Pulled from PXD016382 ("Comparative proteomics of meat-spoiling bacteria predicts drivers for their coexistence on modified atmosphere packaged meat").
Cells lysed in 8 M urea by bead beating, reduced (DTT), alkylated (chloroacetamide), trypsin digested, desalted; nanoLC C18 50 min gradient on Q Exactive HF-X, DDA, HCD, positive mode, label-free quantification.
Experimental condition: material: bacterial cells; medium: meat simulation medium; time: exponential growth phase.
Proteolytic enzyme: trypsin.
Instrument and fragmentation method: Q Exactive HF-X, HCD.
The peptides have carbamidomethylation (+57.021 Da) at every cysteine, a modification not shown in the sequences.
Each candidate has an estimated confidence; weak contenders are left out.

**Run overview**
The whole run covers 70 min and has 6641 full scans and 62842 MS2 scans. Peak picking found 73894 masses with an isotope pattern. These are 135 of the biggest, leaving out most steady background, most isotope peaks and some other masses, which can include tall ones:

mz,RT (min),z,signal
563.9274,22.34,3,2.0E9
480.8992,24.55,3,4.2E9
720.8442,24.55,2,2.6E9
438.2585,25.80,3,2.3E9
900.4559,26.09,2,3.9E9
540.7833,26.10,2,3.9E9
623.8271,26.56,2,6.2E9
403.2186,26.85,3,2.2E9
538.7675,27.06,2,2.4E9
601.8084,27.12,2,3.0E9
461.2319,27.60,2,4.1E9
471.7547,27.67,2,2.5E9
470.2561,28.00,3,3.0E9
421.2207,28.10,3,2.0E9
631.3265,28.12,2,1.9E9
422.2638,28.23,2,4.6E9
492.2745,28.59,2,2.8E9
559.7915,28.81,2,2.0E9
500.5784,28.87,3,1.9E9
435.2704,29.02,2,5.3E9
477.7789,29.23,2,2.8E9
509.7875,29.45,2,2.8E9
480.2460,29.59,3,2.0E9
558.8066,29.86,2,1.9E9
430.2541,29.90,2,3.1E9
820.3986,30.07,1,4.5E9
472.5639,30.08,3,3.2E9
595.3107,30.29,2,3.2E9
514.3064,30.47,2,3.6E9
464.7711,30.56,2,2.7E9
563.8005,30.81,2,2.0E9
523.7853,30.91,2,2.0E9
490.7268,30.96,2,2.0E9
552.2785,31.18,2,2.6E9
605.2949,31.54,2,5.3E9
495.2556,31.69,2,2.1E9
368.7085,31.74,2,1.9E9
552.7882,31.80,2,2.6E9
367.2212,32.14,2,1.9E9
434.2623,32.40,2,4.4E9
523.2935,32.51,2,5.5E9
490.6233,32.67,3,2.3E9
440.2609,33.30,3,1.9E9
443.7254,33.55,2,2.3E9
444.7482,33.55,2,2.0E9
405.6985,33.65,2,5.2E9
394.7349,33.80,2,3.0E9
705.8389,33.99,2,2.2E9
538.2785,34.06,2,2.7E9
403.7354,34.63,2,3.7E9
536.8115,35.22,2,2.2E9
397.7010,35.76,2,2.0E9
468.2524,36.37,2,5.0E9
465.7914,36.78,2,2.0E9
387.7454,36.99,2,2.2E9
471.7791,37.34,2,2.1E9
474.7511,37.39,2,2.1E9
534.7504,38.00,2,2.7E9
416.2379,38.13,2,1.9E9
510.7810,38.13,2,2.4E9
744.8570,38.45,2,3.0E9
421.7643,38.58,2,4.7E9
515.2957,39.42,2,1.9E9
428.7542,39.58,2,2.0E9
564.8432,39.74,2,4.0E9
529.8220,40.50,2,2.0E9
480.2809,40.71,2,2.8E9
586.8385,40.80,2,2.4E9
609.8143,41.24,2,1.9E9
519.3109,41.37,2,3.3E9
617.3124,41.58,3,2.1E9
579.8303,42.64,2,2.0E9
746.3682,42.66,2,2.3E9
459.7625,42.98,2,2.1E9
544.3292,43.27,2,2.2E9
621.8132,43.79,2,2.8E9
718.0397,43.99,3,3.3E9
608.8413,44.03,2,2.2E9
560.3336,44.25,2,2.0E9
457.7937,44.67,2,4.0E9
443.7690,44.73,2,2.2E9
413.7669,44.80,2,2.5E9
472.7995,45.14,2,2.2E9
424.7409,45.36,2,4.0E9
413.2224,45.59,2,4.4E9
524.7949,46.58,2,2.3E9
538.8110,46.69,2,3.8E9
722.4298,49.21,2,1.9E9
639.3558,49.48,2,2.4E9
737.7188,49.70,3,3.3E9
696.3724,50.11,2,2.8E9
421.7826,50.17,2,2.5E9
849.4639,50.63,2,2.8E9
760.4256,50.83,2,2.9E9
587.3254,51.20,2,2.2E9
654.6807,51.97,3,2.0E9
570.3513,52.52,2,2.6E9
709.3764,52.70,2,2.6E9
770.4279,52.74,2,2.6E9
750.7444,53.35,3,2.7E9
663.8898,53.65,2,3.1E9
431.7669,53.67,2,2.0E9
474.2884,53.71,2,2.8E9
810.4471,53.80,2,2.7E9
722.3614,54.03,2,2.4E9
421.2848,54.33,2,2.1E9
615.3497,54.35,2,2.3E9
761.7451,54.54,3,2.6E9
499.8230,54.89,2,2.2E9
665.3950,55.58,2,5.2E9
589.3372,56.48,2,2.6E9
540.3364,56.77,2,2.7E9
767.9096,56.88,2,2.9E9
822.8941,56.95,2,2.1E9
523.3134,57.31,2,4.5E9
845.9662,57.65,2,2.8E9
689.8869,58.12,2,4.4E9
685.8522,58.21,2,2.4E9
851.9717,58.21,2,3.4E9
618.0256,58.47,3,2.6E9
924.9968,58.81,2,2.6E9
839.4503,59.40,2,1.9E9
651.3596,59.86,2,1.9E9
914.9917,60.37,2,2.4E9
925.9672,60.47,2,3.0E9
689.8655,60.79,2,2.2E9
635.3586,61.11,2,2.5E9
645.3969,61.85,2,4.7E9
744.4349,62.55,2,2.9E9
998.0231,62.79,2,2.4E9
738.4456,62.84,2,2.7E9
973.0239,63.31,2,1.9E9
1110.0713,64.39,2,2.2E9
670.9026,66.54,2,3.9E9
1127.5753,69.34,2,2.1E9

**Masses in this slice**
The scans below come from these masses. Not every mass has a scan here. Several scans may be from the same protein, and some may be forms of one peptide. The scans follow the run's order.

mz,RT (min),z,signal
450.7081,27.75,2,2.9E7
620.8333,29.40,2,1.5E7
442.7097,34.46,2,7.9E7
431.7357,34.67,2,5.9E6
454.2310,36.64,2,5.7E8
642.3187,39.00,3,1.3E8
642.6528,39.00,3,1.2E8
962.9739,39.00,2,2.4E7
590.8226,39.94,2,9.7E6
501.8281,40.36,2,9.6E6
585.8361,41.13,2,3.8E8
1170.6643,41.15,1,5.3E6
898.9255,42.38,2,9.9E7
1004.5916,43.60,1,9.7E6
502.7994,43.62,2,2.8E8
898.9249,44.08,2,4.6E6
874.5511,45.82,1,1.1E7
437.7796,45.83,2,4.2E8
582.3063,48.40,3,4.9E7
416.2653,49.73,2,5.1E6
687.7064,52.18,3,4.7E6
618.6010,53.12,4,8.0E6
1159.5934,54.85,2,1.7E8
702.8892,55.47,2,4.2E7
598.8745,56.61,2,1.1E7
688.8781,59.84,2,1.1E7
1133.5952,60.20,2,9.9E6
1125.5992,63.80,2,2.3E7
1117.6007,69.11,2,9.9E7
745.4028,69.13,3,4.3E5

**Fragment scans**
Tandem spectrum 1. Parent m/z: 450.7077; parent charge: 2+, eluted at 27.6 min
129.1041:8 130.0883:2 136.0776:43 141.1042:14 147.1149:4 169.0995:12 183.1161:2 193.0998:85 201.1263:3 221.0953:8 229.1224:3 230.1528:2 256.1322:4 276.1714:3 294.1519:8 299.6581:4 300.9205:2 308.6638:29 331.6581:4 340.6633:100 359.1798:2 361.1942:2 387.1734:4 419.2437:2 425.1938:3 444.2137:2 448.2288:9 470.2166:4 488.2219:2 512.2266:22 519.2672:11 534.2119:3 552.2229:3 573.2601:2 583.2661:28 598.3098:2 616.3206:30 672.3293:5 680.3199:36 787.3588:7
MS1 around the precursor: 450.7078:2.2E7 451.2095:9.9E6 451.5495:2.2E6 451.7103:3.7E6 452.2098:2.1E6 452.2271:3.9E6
Best candidate: GYPASMM(ox)K (0.95)
Assigned peaks:
340.6633	y6 2+
193.0998	a2
136.0776	imm Y
680.3199	y6
616.3206	y6-CH4SO
308.6638	y6-CH4SO 2+
583.2661	y5
512.2266	y4
141.1042	int. PA-CO
169.0995	int. PA
519.2672	y5-CH4SO
448.2288	y4-CH4SO
294.1519	y2
129.1041	y1-H2O
221.0953	b2
147.1149	y1
387.1734	int. PASM
331.6581	y6-H2O 2+
256.1322	int. PAS
425.1938	y3
534.2119	int. PASMM(ox)
230.1528	y2-CH4SO
130.0883	y1-NH3
361.1942	y3-CH4SO

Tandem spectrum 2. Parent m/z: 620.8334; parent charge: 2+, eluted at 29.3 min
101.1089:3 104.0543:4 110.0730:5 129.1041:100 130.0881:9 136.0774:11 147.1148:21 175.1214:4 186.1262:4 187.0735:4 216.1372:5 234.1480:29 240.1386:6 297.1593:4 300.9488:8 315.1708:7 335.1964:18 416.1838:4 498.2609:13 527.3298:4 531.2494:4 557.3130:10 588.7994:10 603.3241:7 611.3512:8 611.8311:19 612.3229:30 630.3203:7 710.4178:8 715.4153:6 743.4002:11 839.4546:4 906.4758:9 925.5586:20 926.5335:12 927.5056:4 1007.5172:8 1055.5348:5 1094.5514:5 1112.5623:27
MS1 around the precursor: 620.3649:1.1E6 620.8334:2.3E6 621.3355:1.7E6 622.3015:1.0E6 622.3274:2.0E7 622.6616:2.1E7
Best candidate: KGESEVLYTSK (0.99)
Assigned peaks:
129.1041	y1-H2O
612.3229	prec-NH3 2+
234.1480	y2
1112.5623	y10
147.1148	y1
611.8311	prec-H2O 2+
335.1964	y3
498.2609	y4
743.4002	b7
136.0774	imm Y
130.0881	y1-NH3
906.4758	b8
611.3512	y5
1007.5172	b9
710.4178	y6
315.1708	b3
630.3203	b6
1055.5348	y9
216.1372	y2-H2O
1094.5514	b10
187.0735	int. GE
186.1262	b2
839.4546	y7
297.1593	b3-H2O
531.2494	b5
101.1089	a1

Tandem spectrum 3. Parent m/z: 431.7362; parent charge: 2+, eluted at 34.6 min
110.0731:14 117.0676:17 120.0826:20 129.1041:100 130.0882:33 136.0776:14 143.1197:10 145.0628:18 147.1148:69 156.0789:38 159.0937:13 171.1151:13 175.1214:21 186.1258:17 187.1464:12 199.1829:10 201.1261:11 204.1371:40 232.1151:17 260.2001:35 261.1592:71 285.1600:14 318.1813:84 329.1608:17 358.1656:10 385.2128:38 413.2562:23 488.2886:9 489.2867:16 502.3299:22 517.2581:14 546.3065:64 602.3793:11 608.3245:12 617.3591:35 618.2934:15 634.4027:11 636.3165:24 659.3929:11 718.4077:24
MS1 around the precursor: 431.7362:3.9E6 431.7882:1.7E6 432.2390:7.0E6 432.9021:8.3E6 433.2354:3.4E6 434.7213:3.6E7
Best candidate: GSTDLELK (0.90)
Assigned peaks:
129.1041	y1-H2O
147.1148	y1
617.3591	y5
260.2001	y2
130.0882	y1-NH3
718.4077	y6
502.3299	y4
145.0628	b2
117.0676	a2
358.1656	int. DLE

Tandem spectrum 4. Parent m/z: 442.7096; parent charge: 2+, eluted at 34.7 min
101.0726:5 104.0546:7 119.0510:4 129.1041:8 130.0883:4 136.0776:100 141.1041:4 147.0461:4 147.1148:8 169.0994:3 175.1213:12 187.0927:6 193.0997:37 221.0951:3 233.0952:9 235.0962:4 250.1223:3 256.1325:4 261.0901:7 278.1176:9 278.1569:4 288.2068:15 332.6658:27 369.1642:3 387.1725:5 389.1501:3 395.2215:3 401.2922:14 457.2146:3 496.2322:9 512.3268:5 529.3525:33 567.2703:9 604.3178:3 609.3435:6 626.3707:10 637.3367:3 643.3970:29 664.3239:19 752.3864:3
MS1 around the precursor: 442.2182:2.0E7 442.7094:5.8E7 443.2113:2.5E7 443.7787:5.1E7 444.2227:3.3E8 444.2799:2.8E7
Compared with scan 1, this peptide measures about 16.00 Da lighter. Recurring here: that scan's b2 and y1. Moved by the same mass, divided by the ion's charge: that scan's y2 to 278.1569, y4 to 496.2322, y5 to 567.2703, y6 to 664.3239, y6 2+ to 332.6658.
Best candidate: GYPASMMK (0.99)
Assigned peaks:
136.0776	imm Y
193.0997	a2
332.6658	y6 2+
664.3239	y6
567.2703	y5
496.2322	y4
147.1148	y1
129.1041	y1-H2O
104.0546	imm M
387.1725	int. PASM
141.1041	int. PA-CO
130.0883	y1-NH3
256.1325	int. PAS
278.1569	y2
169.0994	int. PA
221.0951	b2

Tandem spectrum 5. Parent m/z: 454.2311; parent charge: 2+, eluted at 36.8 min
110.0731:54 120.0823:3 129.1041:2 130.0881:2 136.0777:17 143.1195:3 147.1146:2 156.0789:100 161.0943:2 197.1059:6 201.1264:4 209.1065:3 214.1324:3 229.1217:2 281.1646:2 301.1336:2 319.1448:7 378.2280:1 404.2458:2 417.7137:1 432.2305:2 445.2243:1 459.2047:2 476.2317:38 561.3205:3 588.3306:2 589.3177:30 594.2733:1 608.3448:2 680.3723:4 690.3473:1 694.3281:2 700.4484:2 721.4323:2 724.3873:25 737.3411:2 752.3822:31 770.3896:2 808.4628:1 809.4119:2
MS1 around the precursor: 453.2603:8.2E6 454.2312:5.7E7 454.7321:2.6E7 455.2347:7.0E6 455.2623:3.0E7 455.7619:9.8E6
Best candidate: GRFDLYH (0.98)
Assigned peaks:
156.0789	y1
110.0731	imm H
476.2317	b4
752.3822	b6
589.3177	b5
724.3873	a6
136.0777	imm Y
319.1448	y2
197.1059	b2-NH3
201.1264	int. DL-CO
561.3205	a5
214.1324	b2
120.0823	imm F
301.1336	y2-H2O
432.2305	y3
459.2047	b4-NH3
229.1217	int. DL
694.3281	y5
445.2243	prec-H2O 2+

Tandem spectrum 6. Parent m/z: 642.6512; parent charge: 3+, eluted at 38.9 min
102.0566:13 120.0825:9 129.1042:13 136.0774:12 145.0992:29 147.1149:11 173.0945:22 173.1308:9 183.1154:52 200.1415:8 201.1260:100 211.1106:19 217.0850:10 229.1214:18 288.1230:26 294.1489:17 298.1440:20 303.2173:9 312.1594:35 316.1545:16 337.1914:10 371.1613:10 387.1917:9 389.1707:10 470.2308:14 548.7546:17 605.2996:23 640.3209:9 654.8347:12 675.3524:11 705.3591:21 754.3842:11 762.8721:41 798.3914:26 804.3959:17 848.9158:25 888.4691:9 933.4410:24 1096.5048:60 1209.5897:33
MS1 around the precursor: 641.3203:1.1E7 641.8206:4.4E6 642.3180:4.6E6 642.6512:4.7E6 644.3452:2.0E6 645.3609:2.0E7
Best candidate: EVTADTVIYEENEERK selected as M+1 (0.99)
Assigned peaks:
201.1260	a2
1096.5048	y8
762.8721	y12 2+
312.1594	b3-H2O
1209.5897	y9
145.0992	int. TA-CO
288.1230	int. TAD
798.3914	y13 2+
848.9158	y14 2+
933.4410	y7
605.2996	y9 2+
173.0945	int. TA
705.3591	y11 2+
298.1440	int. DTV-H2O
211.1106	b2-H2O
229.1214	b2
804.3959	y6
548.7546	y8 2+
316.1545	int. DTV
102.0566	a1
129.1042	y1-H2O
654.8347	y10 2+
136.0774	imm Y
675.3524	y5
147.1149	y1
217.0850	int. DT
389.1707	int. TADT
387.1917	int. VTAD
303.2173	y2

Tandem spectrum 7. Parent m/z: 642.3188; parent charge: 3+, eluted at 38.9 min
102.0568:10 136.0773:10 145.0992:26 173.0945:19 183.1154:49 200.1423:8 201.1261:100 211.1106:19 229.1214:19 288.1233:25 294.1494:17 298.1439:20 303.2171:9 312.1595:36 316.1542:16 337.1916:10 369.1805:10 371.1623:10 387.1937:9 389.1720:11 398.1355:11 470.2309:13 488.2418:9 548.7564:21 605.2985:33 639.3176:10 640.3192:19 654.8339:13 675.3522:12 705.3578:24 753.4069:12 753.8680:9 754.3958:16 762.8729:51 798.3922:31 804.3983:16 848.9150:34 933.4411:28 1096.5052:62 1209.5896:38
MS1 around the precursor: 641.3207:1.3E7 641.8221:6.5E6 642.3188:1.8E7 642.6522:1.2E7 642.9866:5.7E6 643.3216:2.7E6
Best candidate: EVTADTVIYEENEERK (0.99)
Assigned peaks:
201.1261	a2
1096.5052	y8
762.8729	y12 2+
1209.5896	y9
312.1595	b3-H2O
848.9150	y14 2+
605.2985	y9 2+
798.3922	y13 2+
933.4411	y7
145.0992	int. TA-CO
288.1233	int. TAD
705.3578	y11 2+
548.7564	y8 2+
298.1439	int. DTV-H2O
173.0945	int. TA
229.1214	b2
211.1106	b2-H2O
804.3983	y6
316.1542	int. DTV
654.8339	y10 2+
675.3522	y5
389.1720	int. TADT
102.0568	a1
136.0773	imm Y
753.8680	y12-H2O 2+
303.2171	y2
387.1937	int. VTAD

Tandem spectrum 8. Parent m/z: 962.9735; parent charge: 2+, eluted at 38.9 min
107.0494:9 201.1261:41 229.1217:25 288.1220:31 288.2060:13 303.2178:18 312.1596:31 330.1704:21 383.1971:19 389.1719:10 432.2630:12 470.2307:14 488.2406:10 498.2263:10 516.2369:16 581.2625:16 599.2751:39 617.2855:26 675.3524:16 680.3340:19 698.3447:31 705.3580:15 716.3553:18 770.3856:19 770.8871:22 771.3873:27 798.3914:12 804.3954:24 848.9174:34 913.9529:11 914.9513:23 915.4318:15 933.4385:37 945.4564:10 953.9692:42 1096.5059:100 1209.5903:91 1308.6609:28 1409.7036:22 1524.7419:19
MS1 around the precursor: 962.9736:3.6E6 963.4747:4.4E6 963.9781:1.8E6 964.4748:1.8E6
Same neutral mass as scan 7, at another charge and at about the same time. Shared peaks include that scan's y5, y6, y7, y8, y9, y11 2+, y13 2+ and y14 2+.
Best candidate: EVTADTVIYEENEERK (0.99)
Assigned peaks:
1096.5059	y8
1209.5903	y9
953.9692	prec-H2O 2+
201.1261	a2
599.2751	b6-H2O
933.4385	y7
848.9174	y14 2+
698.3447	b7-H2O
312.1596	b3-H2O
288.1220	int. TAD
1308.6609	y10
617.2855	b6
229.1217	b2
804.3954	y6
1409.7036	y11
330.1704	b3
1524.7419	y12
383.1971	b4-H2O
716.3553	b7
303.2178	y2
675.3524	y5
516.2369	b5
915.4318	y7-H2O
705.3580	y11 2+
432.2630	y3
798.3914	y13 2+
389.1719	int. TADT
498.2263	b5-H2O
488.2406	a5

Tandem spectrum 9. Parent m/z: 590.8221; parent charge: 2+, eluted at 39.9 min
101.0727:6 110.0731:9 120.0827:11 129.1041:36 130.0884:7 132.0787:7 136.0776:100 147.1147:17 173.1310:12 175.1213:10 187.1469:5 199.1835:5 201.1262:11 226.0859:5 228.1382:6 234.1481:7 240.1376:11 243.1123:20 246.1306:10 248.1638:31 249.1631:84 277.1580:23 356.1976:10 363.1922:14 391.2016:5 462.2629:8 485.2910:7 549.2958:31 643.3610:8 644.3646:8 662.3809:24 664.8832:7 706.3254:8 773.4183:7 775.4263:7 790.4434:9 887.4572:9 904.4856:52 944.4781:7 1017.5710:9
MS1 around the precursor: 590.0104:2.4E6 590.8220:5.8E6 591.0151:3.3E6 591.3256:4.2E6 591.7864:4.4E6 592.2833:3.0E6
Best candidate: YLNQLSVDTK (0.99)
Assigned peaks:
136.0776	imm Y
249.1631	a2
904.4856	y8
129.1041	y1-H2O
248.1638	y2
549.2958	y5
662.3809	y6
277.1580	b2
243.1123	int. NQ
147.1147	y1
363.1922	y3
173.1310	int. LS-CO
201.1262	int. LS
356.1976	int. LNQ
790.4434	y7
1017.5710	y9
887.4572	y8-NH3
644.3646	y6-H2O
462.2629	y4
130.0884	y1-NH3
773.4183	y7-NH3
101.0727	imm Q
228.1382	int. LN
391.2016	b3

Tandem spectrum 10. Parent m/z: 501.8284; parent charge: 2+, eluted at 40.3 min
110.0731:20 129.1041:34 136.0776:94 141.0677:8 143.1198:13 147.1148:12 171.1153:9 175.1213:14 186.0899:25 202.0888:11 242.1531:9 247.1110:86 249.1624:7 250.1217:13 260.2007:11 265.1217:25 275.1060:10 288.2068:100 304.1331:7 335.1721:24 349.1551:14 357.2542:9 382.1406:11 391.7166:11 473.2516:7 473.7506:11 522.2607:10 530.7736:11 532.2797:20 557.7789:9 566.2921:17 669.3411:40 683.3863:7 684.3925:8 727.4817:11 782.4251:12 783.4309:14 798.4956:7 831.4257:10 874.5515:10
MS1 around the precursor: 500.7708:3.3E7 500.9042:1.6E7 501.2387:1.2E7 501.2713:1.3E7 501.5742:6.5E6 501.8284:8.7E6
Best candidate: KFLVGTPIK (0.85)
Assigned peaks:
129.1041	y1-H2O
147.1148	y1
727.4817	y7
260.2007	y2
874.5515	y8
357.2542	y3
249.1624	y5-H2O 2+

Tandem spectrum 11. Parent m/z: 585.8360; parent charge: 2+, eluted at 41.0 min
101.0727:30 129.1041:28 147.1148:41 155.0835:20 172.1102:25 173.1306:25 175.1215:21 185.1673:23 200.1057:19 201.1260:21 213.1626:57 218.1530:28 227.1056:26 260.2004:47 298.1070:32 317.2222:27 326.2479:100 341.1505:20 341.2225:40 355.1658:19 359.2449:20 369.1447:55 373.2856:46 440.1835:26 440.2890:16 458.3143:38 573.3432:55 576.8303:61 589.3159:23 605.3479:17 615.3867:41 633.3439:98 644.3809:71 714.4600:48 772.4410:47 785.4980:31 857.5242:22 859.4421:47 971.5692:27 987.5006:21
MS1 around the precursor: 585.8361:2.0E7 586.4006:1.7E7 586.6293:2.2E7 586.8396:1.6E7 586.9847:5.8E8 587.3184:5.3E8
Best candidate: QADAAVANLVAK (0.99)
Assigned peaks:
576.8303	prec-H2O 2+
369.1447	b4-NH3
714.4600	y7
147.1148	y1
615.3867	y6
298.1070	b3-NH3
785.4980	y8
101.0727	a1
129.1041	y1-H2O
218.1530	y2
317.2222	y3
971.5692	y10
440.1835	b5-NH3
172.1102	a2
201.1260	y2-NH3
200.1057	b2

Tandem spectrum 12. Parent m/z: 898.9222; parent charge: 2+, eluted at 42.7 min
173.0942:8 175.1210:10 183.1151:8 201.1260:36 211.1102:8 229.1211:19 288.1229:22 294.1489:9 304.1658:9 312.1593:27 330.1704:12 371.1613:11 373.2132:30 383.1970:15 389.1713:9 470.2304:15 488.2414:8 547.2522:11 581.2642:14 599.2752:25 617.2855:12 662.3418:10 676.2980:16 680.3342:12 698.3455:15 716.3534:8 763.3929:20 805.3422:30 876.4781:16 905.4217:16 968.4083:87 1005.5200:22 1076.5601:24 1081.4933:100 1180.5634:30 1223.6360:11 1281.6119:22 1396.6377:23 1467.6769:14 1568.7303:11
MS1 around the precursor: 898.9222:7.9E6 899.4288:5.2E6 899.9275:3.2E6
Compared with scan 8, the neutral mass is about 128.10 Da lighter. Shared peaks include scan 8's b2, b3, b6 and b7. Moved by the same mass: scan 8's y2 to 175.1210 (y1 here), y3 to 304.1658 (y2 here), y5 to 547.2522 (y4 here), y6 to 676.2980 (y5 here), y7 to 805.3422 (y6 here).
Best candidate: EVTADTVIYEENEER (0.99)
Assigned peaks:
1081.4933	y8
968.4083	y7
201.1260	a2
1180.5634	y9
805.3422	y6
312.1593	b3-H2O
599.2752	b6-H2O
1396.6377	y11
288.1229	int. TAD
1281.6119	y10
229.1211	b2
676.2980	y5
698.3455	b7-H2O
383.1970	b4-H2O
1467.6769	y12
330.1704	b3
617.2855	b6
1568.7303	y13
547.2522	y4
175.1210	y1
304.1658	y2
389.1713	int. TADT
173.0942	int. TA
716.3534	b7
211.1102	b2-H2O

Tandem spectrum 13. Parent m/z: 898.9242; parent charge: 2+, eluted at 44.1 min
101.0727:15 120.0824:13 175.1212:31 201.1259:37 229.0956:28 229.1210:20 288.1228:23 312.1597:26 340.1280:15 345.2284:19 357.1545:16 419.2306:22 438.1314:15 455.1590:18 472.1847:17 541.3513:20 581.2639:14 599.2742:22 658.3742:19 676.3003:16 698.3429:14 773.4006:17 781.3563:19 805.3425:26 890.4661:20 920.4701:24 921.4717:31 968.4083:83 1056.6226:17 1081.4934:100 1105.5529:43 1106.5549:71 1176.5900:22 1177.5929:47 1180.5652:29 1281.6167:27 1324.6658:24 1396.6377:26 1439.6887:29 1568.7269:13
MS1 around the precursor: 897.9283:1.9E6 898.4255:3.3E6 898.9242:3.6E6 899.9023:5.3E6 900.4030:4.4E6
The same precursor as scan 12. The peaks in common include scan 12's y5, y6, y7, y8, y9, y10, y11 and y13.
Best candidate: EVTADTVIYEENEER (0.99)
Assigned peaks:
1081.4934	y8
968.4083	y7
201.1259	a2
175.1212	y1
1180.5652	y9
1281.6167	y10
805.3425	y6
312.1597	b3-H2O
1396.6377	y11
288.1228	int. TAD
599.2742	b6-H2O
229.1210	b2
676.3003	y5
698.3429	b7-H2O
1568.7269	y13
Looks chimeric with: NNQDFAGQFDNQAGLR [z=2] - b2 229.0956, y3 345.2284, b3 357.1545, b4 472.1847, y6 658.3742, y7 773.4006, y8 920.4701, y10 1105.5529, y11 1176.5900

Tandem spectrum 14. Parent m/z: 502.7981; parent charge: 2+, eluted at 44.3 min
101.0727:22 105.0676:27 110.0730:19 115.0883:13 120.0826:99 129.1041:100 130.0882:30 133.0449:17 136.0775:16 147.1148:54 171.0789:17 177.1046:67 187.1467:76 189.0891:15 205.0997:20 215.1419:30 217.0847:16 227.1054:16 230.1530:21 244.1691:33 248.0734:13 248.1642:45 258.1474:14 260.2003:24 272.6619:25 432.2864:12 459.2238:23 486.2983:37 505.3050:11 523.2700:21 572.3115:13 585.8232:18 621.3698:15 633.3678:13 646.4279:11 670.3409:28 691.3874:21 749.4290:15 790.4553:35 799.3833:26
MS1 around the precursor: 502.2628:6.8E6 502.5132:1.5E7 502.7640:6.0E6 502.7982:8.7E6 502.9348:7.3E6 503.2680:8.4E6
Best candidate: TIVWTTGVK (0.99)
Assigned peaks:
129.1041	y1-H2O
187.1467	a2
147.1148	y1
790.4553	y7
215.1419	b2
130.0882	y1-NH3
691.3874	y6
258.1474	int. TGV
505.3050	y5

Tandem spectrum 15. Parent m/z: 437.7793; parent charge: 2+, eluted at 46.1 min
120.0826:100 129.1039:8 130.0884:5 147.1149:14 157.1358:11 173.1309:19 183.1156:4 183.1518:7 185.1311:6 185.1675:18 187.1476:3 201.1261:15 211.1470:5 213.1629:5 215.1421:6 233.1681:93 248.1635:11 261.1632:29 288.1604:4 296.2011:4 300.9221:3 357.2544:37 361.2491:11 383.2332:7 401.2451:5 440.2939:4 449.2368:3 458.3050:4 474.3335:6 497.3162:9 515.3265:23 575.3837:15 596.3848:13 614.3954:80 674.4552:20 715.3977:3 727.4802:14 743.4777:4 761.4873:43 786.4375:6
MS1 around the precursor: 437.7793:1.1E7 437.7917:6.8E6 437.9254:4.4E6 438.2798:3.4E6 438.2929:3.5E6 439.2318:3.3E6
Against scan 10, the neutral mass is about 128.10 Da lighter. Recurring here: that scan's y1, y3 and y7.
Best candidate: FLVGTPIK (0.99)
Assigned peaks:
120.0826	imm F
233.1681	a2
614.3954	y6
357.2544	y3
261.1632	b2
515.3265	y5
185.1675	int. LV-CO
727.4802	y7
147.1149	y1
596.3848	y6-H2O
497.3162	y5-H2O
129.1039	y1-H2O
183.1518	int. PI-CO
211.1470	int. PI
213.1629	int. LV
130.0884	y1-NH3
440.2939	y4-H2O
458.3050	y4
Looks chimeric with: ISVTILTK [z=2] - b2 201.1261, y2 248.1635, y3 361.2491, b4 401.2451, y4 474.3335, y5 575.3837, y6 674.4552, y7 761.4873

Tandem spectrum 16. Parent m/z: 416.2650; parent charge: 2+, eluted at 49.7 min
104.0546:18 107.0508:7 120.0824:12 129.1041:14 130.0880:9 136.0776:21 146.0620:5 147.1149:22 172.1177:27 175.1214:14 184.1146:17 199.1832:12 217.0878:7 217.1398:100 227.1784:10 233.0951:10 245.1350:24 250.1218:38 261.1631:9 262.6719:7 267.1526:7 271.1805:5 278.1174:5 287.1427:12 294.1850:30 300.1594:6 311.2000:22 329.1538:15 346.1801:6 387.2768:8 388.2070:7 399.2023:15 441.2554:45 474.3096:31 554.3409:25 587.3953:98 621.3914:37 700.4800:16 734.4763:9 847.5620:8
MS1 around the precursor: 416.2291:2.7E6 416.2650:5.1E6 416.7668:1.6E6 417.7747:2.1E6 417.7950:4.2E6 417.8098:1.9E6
Best candidate: MILSVIR (0.99)
Assigned peaks:
217.1398	a2
587.3953	y5
474.3096	y4
245.1350	b2
104.0546	imm M
700.4800	y6
175.1214	y1
387.2768	y3
271.1805	y2-NH3

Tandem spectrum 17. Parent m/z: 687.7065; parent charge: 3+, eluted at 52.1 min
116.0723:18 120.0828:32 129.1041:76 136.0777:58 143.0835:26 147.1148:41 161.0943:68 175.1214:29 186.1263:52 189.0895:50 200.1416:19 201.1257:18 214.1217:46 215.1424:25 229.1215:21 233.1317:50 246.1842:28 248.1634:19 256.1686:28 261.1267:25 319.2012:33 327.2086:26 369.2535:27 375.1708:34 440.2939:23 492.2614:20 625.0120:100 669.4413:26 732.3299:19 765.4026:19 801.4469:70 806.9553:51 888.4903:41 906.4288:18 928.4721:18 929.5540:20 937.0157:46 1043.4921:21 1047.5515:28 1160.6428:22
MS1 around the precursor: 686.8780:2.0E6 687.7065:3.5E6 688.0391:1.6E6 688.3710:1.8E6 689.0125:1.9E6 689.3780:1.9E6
Best candidate: TSPYNIEDIVKPTVEEVK (0.90)
Assigned peaks:
625.0120	y16 3+
129.1041	y1-H2O
801.4469	y7
161.0943	a2
136.0777	imm Y
806.9553	y14 2+
189.0895	b2
937.0157	y16 2+
147.1148	y1
888.4903	y15 2+
375.1708	int. PYN
246.1842	y2
327.2086	int. KPT
732.3299	int. PYNIED

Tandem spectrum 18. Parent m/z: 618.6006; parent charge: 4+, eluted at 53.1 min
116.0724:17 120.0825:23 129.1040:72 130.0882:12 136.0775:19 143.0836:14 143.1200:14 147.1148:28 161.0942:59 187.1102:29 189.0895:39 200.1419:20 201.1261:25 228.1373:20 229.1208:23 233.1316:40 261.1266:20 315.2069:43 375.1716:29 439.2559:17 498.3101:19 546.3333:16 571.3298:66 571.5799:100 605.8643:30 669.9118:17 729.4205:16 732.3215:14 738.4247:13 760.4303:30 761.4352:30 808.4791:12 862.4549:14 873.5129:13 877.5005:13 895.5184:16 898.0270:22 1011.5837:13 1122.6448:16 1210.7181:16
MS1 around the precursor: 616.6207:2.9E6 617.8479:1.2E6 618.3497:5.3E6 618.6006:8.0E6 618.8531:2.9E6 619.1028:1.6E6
Best candidate: TSPYNIEDIVKPTVEEVKIPAK selected as M+1 (0.90)
Assigned peaks:
571.5799	y20 4+ 13C
129.1040	y1-H2O
571.3298	y20 4+
161.0942	a2
315.2069	y3
189.0895	b2
605.8643	y11 2+
761.4352	y20 3+
375.1716	int. PYN
147.1148	y1
201.1261	y2-NH3
898.0270	y16 2+
200.1419	y2-H2O
136.0775	imm Y
669.9118	y12 2+
1210.7181	y11
1011.5837	y18 2+
130.0882	y1-NH3

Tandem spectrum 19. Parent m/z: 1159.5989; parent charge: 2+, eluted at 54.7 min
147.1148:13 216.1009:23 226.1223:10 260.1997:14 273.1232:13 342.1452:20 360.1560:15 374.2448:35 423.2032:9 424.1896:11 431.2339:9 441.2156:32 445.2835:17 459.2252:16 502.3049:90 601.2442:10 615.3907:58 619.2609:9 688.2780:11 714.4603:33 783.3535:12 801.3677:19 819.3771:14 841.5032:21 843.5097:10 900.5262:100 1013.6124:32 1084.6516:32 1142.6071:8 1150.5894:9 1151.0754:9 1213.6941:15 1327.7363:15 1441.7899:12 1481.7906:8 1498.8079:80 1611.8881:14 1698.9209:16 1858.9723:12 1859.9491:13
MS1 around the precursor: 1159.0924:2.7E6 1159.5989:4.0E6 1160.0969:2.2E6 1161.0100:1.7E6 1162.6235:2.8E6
Best candidate: SQGSVCSIGNNEAIGEVLGANLK selected as M+1 (0.99)
Assigned peaks:
900.5262	y9
502.3049	y5
1498.8079	y15
615.3907	y6
374.2448	y3
714.4603	y7
441.2156	b5-H2O
1084.6516	y11
1013.6124	y10
216.1009	b2
342.1452	b4-H2O
801.3677	b8-H2O
445.2835	y4
1698.9209	y17
459.2252	b5
1213.6941	y12
1327.7363	y13
360.1560	b4
1611.8881	y16
819.3771	b8
260.1997	y2
273.1232	b3
147.1148	y1
1858.9723	y18
1441.7899	y14
688.2780	b7-H2O
601.2442	b6-H2O
843.5097	y8
431.2339	a5
619.2609	b6
1481.7906	y15-NH3

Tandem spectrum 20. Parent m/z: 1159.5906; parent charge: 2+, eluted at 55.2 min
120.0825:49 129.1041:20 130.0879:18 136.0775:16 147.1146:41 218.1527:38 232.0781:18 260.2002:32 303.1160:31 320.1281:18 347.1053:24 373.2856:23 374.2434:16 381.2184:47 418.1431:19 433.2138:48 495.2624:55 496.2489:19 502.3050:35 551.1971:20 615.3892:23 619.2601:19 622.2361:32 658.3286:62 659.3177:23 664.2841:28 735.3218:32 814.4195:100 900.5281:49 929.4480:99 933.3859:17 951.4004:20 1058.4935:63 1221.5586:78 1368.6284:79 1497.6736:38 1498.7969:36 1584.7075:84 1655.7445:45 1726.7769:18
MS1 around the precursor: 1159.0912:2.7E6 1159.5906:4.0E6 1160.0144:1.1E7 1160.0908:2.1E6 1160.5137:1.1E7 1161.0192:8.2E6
Best candidate: SQGSVCSIGNNEAIGEVLGANLK selected as M+1 (0.90)
Assigned peaks:
900.5281	y9
147.1146	y1
1498.7969	y15
502.3050	y5
260.2002	y2
615.3892	y6
129.1041	y1-H2O
619.2601	b6
130.0879	y1-NH3
374.2434	y3

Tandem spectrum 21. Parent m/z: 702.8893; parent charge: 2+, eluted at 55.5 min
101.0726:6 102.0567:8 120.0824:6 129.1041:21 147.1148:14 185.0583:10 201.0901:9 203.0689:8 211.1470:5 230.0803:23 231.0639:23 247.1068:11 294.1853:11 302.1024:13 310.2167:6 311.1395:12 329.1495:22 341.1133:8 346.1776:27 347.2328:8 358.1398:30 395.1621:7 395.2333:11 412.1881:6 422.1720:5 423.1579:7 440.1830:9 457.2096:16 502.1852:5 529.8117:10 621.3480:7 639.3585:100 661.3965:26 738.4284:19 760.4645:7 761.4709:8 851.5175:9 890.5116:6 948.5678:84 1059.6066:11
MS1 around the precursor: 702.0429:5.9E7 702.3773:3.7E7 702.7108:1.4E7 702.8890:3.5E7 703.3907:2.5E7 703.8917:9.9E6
Best candidate: VN(deam)NQPIVPFTFK (0.90); VNN(deam)QPIVPFTFK (0.10)
These differ only in where the modification sits.
Assigned peaks for the leading candidate:
639.3585	y5
948.5678	y8
358.1398	int. N(deam)NQ
230.0803	int. N(deam)N
329.1495	b3
129.1041	y1-H2O
738.4284	y6
457.2096	b4
147.1148	y1
311.1395	b3-H2O
294.1853	y2
395.2333	y3
1059.6066	y9-NH3
529.8117	y9-H2O 2+
440.1830	b4-NH3
851.5175	y7
621.3480	y5-H2O
101.0726	imm Q
310.2167	int. PIV
120.0824	imm F
211.1470	int. PI

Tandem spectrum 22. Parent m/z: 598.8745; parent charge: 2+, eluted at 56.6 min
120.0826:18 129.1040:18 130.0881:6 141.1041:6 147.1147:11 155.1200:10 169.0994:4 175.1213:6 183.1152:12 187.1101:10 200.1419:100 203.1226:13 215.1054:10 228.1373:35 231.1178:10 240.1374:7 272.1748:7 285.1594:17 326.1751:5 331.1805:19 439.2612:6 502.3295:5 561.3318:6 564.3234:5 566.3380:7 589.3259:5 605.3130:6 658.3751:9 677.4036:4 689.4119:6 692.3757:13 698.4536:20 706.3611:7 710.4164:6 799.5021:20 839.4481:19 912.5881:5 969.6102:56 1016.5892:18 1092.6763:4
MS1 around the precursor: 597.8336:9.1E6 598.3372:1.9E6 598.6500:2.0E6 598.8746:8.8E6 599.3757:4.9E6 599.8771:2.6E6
Best candidate: NIGITPVELLK (0.99)
Assigned peaks:
200.1419	a2
969.6102	y9
228.1373	b2
698.4536	y6
799.5021	y7
129.1040	y1-H2O
285.1594	b3
147.1147	y1
439.2612	int. PVEL
130.0881	y1-NH3
912.5881	y8
326.1751	int. PVE
502.3295	y4
677.4036	b7-H2O

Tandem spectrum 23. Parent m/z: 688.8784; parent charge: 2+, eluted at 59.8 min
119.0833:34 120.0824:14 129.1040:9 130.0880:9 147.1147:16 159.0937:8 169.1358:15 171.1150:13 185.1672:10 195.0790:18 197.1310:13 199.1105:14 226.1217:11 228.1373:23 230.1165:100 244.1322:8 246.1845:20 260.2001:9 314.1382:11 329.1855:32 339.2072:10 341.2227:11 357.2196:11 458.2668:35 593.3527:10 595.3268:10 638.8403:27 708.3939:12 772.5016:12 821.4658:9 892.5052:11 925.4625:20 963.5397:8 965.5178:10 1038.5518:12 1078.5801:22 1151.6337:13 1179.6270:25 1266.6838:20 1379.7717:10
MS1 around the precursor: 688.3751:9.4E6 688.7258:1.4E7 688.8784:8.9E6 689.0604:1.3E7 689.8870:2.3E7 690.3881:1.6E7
Best candidate: VPTDAAIDFWLK selected as M+1 (0.90)
Assigned peaks:
638.8403	y11 2+
1179.6270	y10
1078.5801	y9
147.1147	y1
169.1358	a2
120.0824	imm F
197.1310	b2
314.1382	int. PTD
892.5052	y7
593.3527	y4
129.1040	y1-H2O
821.4658	y6
130.0880	y1-NH3
260.2001	y2
963.5397	y8
159.0937	imm W

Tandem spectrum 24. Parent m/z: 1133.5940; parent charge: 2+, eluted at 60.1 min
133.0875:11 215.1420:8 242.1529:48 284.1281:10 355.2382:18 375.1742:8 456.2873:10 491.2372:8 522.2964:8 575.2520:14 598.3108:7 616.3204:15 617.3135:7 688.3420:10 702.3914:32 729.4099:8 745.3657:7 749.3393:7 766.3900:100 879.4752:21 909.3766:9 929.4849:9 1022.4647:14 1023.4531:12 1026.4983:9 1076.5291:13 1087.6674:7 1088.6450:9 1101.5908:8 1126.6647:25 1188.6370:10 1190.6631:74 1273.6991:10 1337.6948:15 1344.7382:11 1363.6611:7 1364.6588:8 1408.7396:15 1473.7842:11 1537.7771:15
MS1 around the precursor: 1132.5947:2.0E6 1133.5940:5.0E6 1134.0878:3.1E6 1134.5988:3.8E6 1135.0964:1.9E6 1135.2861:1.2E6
Best candidate: IQLTCIEAM(ox)PTLLPM(ox)FVEK (0.99)
Assigned peaks:
766.3900	y6
1190.6631	y10
242.1529	b2
702.3914	y6-CH4SO
1126.6647	y10-CH4SO
879.4752	y7
355.2382	b3
1408.7396	y12
1337.6948	y11
1537.7771	y13
616.3204	b5
1076.5291	b9
1473.7842	y13-CH4SO
1344.7382	y12-CH4SO
1273.6991	y11-CH4SO
456.2873	b4
929.4849	b8
729.4099	b6
375.1742	int. LTC
1101.5908	prec-CH4SO 2+
491.2372	int. PM(ox)FV
522.2964	y4
215.1420	int. LT
598.3108	b5-H2O

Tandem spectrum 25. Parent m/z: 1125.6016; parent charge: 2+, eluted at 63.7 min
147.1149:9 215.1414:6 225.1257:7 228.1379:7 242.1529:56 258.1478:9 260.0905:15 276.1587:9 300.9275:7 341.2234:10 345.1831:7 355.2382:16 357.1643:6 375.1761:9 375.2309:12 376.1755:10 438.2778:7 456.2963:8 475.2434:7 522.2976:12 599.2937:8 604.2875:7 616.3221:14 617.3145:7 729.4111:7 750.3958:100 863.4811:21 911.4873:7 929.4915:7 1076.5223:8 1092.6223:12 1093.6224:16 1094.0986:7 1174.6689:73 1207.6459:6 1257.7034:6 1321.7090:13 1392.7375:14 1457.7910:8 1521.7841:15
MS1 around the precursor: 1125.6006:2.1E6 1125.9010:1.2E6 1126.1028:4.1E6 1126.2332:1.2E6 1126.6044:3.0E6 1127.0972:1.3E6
Relative to scan 24, the neutral mass is about 15.98 Da lighter. Recurring here: that scan's b2, b3, b5, b6, b8, b9 and y4. Shifted by that mass: that scan's y6 to 750.3958, y7 to 863.4811, y10 to 1174.6689, y11 to 1321.7090, y12 to 1392.7375.
Best candidate: IQLTCIEAM(ox)PTLLPMFVEK (0.99)
Assigned peaks:
750.3958	y6
1174.6689	y10
242.1529	b2
863.4811	y7
355.2382	b3
1521.7841	y13
1392.7375	y12
616.3221	b5
1321.7090	y11
375.2309	y3
522.2976	y4
376.1755	int. PMF
375.1761	int. LTC
258.1478	y2-H2O
147.1149	y1
276.1587	y2
1457.7910	y13-CH4SO
1076.5223	b9
599.2937	b5-NH3
729.4111	b6
475.2434	int. PMFV
911.4873	b8-H2O
438.2778	b4-H2O
225.1257	b2-NH3
604.2875	int. PMFVE
929.4915	b8
357.1643	int. LTC-H2O
215.1414	int. LT
1257.7034	y11-CH4SO

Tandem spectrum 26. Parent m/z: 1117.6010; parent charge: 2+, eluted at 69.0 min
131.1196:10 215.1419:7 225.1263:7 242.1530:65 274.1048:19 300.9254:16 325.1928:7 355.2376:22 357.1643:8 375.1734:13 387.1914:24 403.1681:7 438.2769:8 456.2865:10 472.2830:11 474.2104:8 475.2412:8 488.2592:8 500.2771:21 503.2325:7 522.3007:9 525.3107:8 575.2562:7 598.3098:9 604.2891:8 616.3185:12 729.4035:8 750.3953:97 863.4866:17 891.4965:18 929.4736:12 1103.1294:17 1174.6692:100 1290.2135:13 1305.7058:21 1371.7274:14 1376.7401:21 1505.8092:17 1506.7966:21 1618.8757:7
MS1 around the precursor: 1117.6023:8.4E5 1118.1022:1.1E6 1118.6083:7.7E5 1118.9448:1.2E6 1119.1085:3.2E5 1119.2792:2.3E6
Compared with scan 25, this peptide measures about 16.00 Da lighter. Shared peaks include scan 25's b3, b5, b6, b8, y4, y6, y7 and y10. Shifted by that mass: scan 25's y11 to 1305.7058, y12 to 1376.7401, y13 to 1505.8092.
Best candidate: IQLTCIEAMPTLLPMFVEK (0.99)
Assigned peaks:
1174.6692	y10
750.3953	y6
242.1530	b2
355.2376	b3
1305.7058	y11
1376.7401	y12
863.4866	y7
1505.8092	y13
1371.7274	b12
375.1734	int. LTC
616.3185	b5
929.4736	b8
456.2865	b4
522.3007	y4
598.3098	b5-H2O
475.2412	int. PMFV
488.2592	int. LTCI
438.2769	b4-H2O
729.4035	b6
357.1643	int. LTC-H2O
474.2104	int. CIEA
604.2891	int. PMFVE
403.1681	int. CIE
503.2325	int. QLTC
225.1263	b2-NH3
215.1419	int. LT
1618.8757	y14

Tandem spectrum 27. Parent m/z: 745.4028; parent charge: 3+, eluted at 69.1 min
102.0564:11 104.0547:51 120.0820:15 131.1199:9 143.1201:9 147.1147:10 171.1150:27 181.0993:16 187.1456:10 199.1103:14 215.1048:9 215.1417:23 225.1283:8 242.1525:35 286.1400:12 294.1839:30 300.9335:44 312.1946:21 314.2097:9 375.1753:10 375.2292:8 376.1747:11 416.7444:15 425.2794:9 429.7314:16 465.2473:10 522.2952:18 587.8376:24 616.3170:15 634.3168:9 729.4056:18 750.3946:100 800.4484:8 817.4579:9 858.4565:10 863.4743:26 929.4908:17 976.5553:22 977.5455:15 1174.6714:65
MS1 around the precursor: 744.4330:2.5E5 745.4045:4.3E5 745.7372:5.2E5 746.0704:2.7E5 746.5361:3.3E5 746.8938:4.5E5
Same neutral mass as scan 26, at another charge and at about the same time. The peaks in common include scan 26's b2, b5, b6, b8, y4, y6, y7 and y10.
Best candidate: IQLTCIEAMPTLLPMFVEK (0.99)
Assigned peaks:
750.3946	y6
1174.6714	y10
104.0547	imm M
242.1525	b2
294.1839	int. PTL-H2O
171.1150	int. PT-CO
863.4743	y7
587.8376	y10 2+
215.1417	int. LT
976.5553	y8
312.1946	int. PTL
729.4056	b6
522.2952	y4
929.4908	b8
181.0993	int. PT-H2O
120.0820	imm F
616.3170	b5
199.1103	int. PT
376.1747	int. PMF
102.0564	imm E
147.1147	y1
187.1456	int. LT-CO
375.1753	int. LTC
858.4565	b7
425.2794	int. PTLL
375.2292	y3
225.1283	b2-NH3

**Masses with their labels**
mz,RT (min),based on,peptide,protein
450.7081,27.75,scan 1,GYPASMM(ox)K,NAD(P)/FAD-dependent oxidoreductase (A0AAW9K4A7)
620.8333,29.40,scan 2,KGESEVLYTSK,DUF916 and DUF3324 domain-containing protein (A0AAW9K4E7)
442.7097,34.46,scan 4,GYPASMMK,NAD(P)/FAD-dependent oxidoreductase (A0AAW9K4A7)
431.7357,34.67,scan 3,GSTDLELK,DUF916 and DUF3324 domain-containing protein (A0AAW9K4E7)
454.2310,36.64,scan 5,GRFDLYH,NAD(P)/FAD-dependent oxidoreductase (A0AAW9K4A7)
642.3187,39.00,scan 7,EVTADTVIYEENEERK,NAD(P)/FAD-dependent oxidoreductase (A0AAW9K4A7)
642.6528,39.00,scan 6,EVTADTVIYEENEERK selected as M+1,NAD(P)/FAD-dependent oxidoreductase (A0AAW9K4A7)
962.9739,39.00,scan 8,EVTADTVIYEENEERK,NAD(P)/FAD-dependent oxidoreductase (A0AAW9K4A7)
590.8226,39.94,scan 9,YLNQLSVDTK,DUF916 and DUF3324 domain-containing protein (A0AAW9K4E7)
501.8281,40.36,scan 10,KFLVGTPIK,NAD(P)/FAD-dependent oxidoreductase (A0AAW9K4A7)
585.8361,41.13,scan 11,QADAAVANLVAK,NAD(P)/FAD-dependent oxidoreductase (A0AAW9K4A7)
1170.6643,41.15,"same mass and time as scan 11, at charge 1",QADAAVANLVAK,NAD(P)/FAD-dependent oxidoreductase (A0AAW9K4A7)
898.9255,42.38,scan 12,EVTADTVIYEENEER,NAD(P)/FAD-dependent oxidoreductase (A0AAW9K4A7)
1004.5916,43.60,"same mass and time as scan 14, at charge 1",TIVWTTGVK,NAD(P)/FAD-dependent oxidoreductase (A0AAW9K4A7)
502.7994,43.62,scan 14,TIVWTTGVK,NAD(P)/FAD-dependent oxidoreductase (A0AAW9K4A7)
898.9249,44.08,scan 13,EVTADTVIYEENEER,NAD(P)/FAD-dependent oxidoreductase (A0AAW9K4A7)
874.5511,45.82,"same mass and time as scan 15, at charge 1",FLVGTPIK,NAD(P)/FAD-dependent oxidoreductase (A0AAW9K4A7)
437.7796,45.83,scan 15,FLVGTPIK,NAD(P)/FAD-dependent oxidoreductase (A0AAW9K4A7)
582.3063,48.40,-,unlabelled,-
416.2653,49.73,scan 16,MILSVIR,Helix-turn-helix domain-containing protein (A0AAW9K8H9)
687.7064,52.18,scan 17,TSPYNIEDIVKPTVEEVK,DUF916 and DUF3324 domain-containing protein (A0AAW9K4E7)
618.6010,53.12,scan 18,TSPYNIEDIVKPTVEEVKIPAK selected as M+1,DUF916 and DUF3324 domain-containing protein (A0AAW9K4E7)
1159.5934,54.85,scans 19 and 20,SQGSVCSIGNNEAIGEVLGANLK selected as M+1,NAD(P)/FAD-dependent oxidoreductase (A0AAW9K4A7)
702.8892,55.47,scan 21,VN(deam)NQPIVPFTFK (site uncertain),NAD(P)/FAD-dependent oxidoreductase (A0AAW9K4A7)
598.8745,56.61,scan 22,NIGITPVELLK,Helix-turn-helix domain-containing protein (A0AAW9K8H9)
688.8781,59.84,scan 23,VPTDAAIDFWLK selected as M+1,-
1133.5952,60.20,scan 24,IQLTCIEAM(ox)PTLLPM(ox)FVEK,NAD(P)/FAD-dependent oxidoreductase (A0AAW9K4A7)
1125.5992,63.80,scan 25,IQLTCIEAM(ox)PTLLPMFVEK,NAD(P)/FAD-dependent oxidoreductase (A0AAW9K4A7)
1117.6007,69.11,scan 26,IQLTCIEAMPTLLPMFVEK,NAD(P)/FAD-dependent oxidoreductase (A0AAW9K4A7)
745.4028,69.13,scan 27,IQLTCIEAMPTLLPMFVEK,NAD(P)/FAD-dependent oxidoreductase (A0AAW9K4A7)

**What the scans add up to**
- Scans 1, 4, 5, 6, 7, 8, 10, 11, 12, 13, 14, 15, 19, 20, 21, 24, 25, 26 and 27: 11 peptides of NAD(P)/FAD-dependent oxidoreductase (RAK27_00695, A0AAW9K4A7). These scans cover residues 190-208, 223-247, 253-261, 320-374 and 395-401 of its 401 residues.
- Scans 2, 3, 9, 17 and 18: 5 peptides of DUF916 and DUF3324 domain-containing protein (RAK27_13210, A0AAW9K4E7). These scans cover residues 103-132, 220-229 and 233-243 of its 368 residues.
- Scans 16 and 22: 2 peptides of Helix-turn-helix domain-containing protein (RAK27_07850, A0AAW9K8H9). These scans cover residues 202-208 and 247-257 of its 262 residues.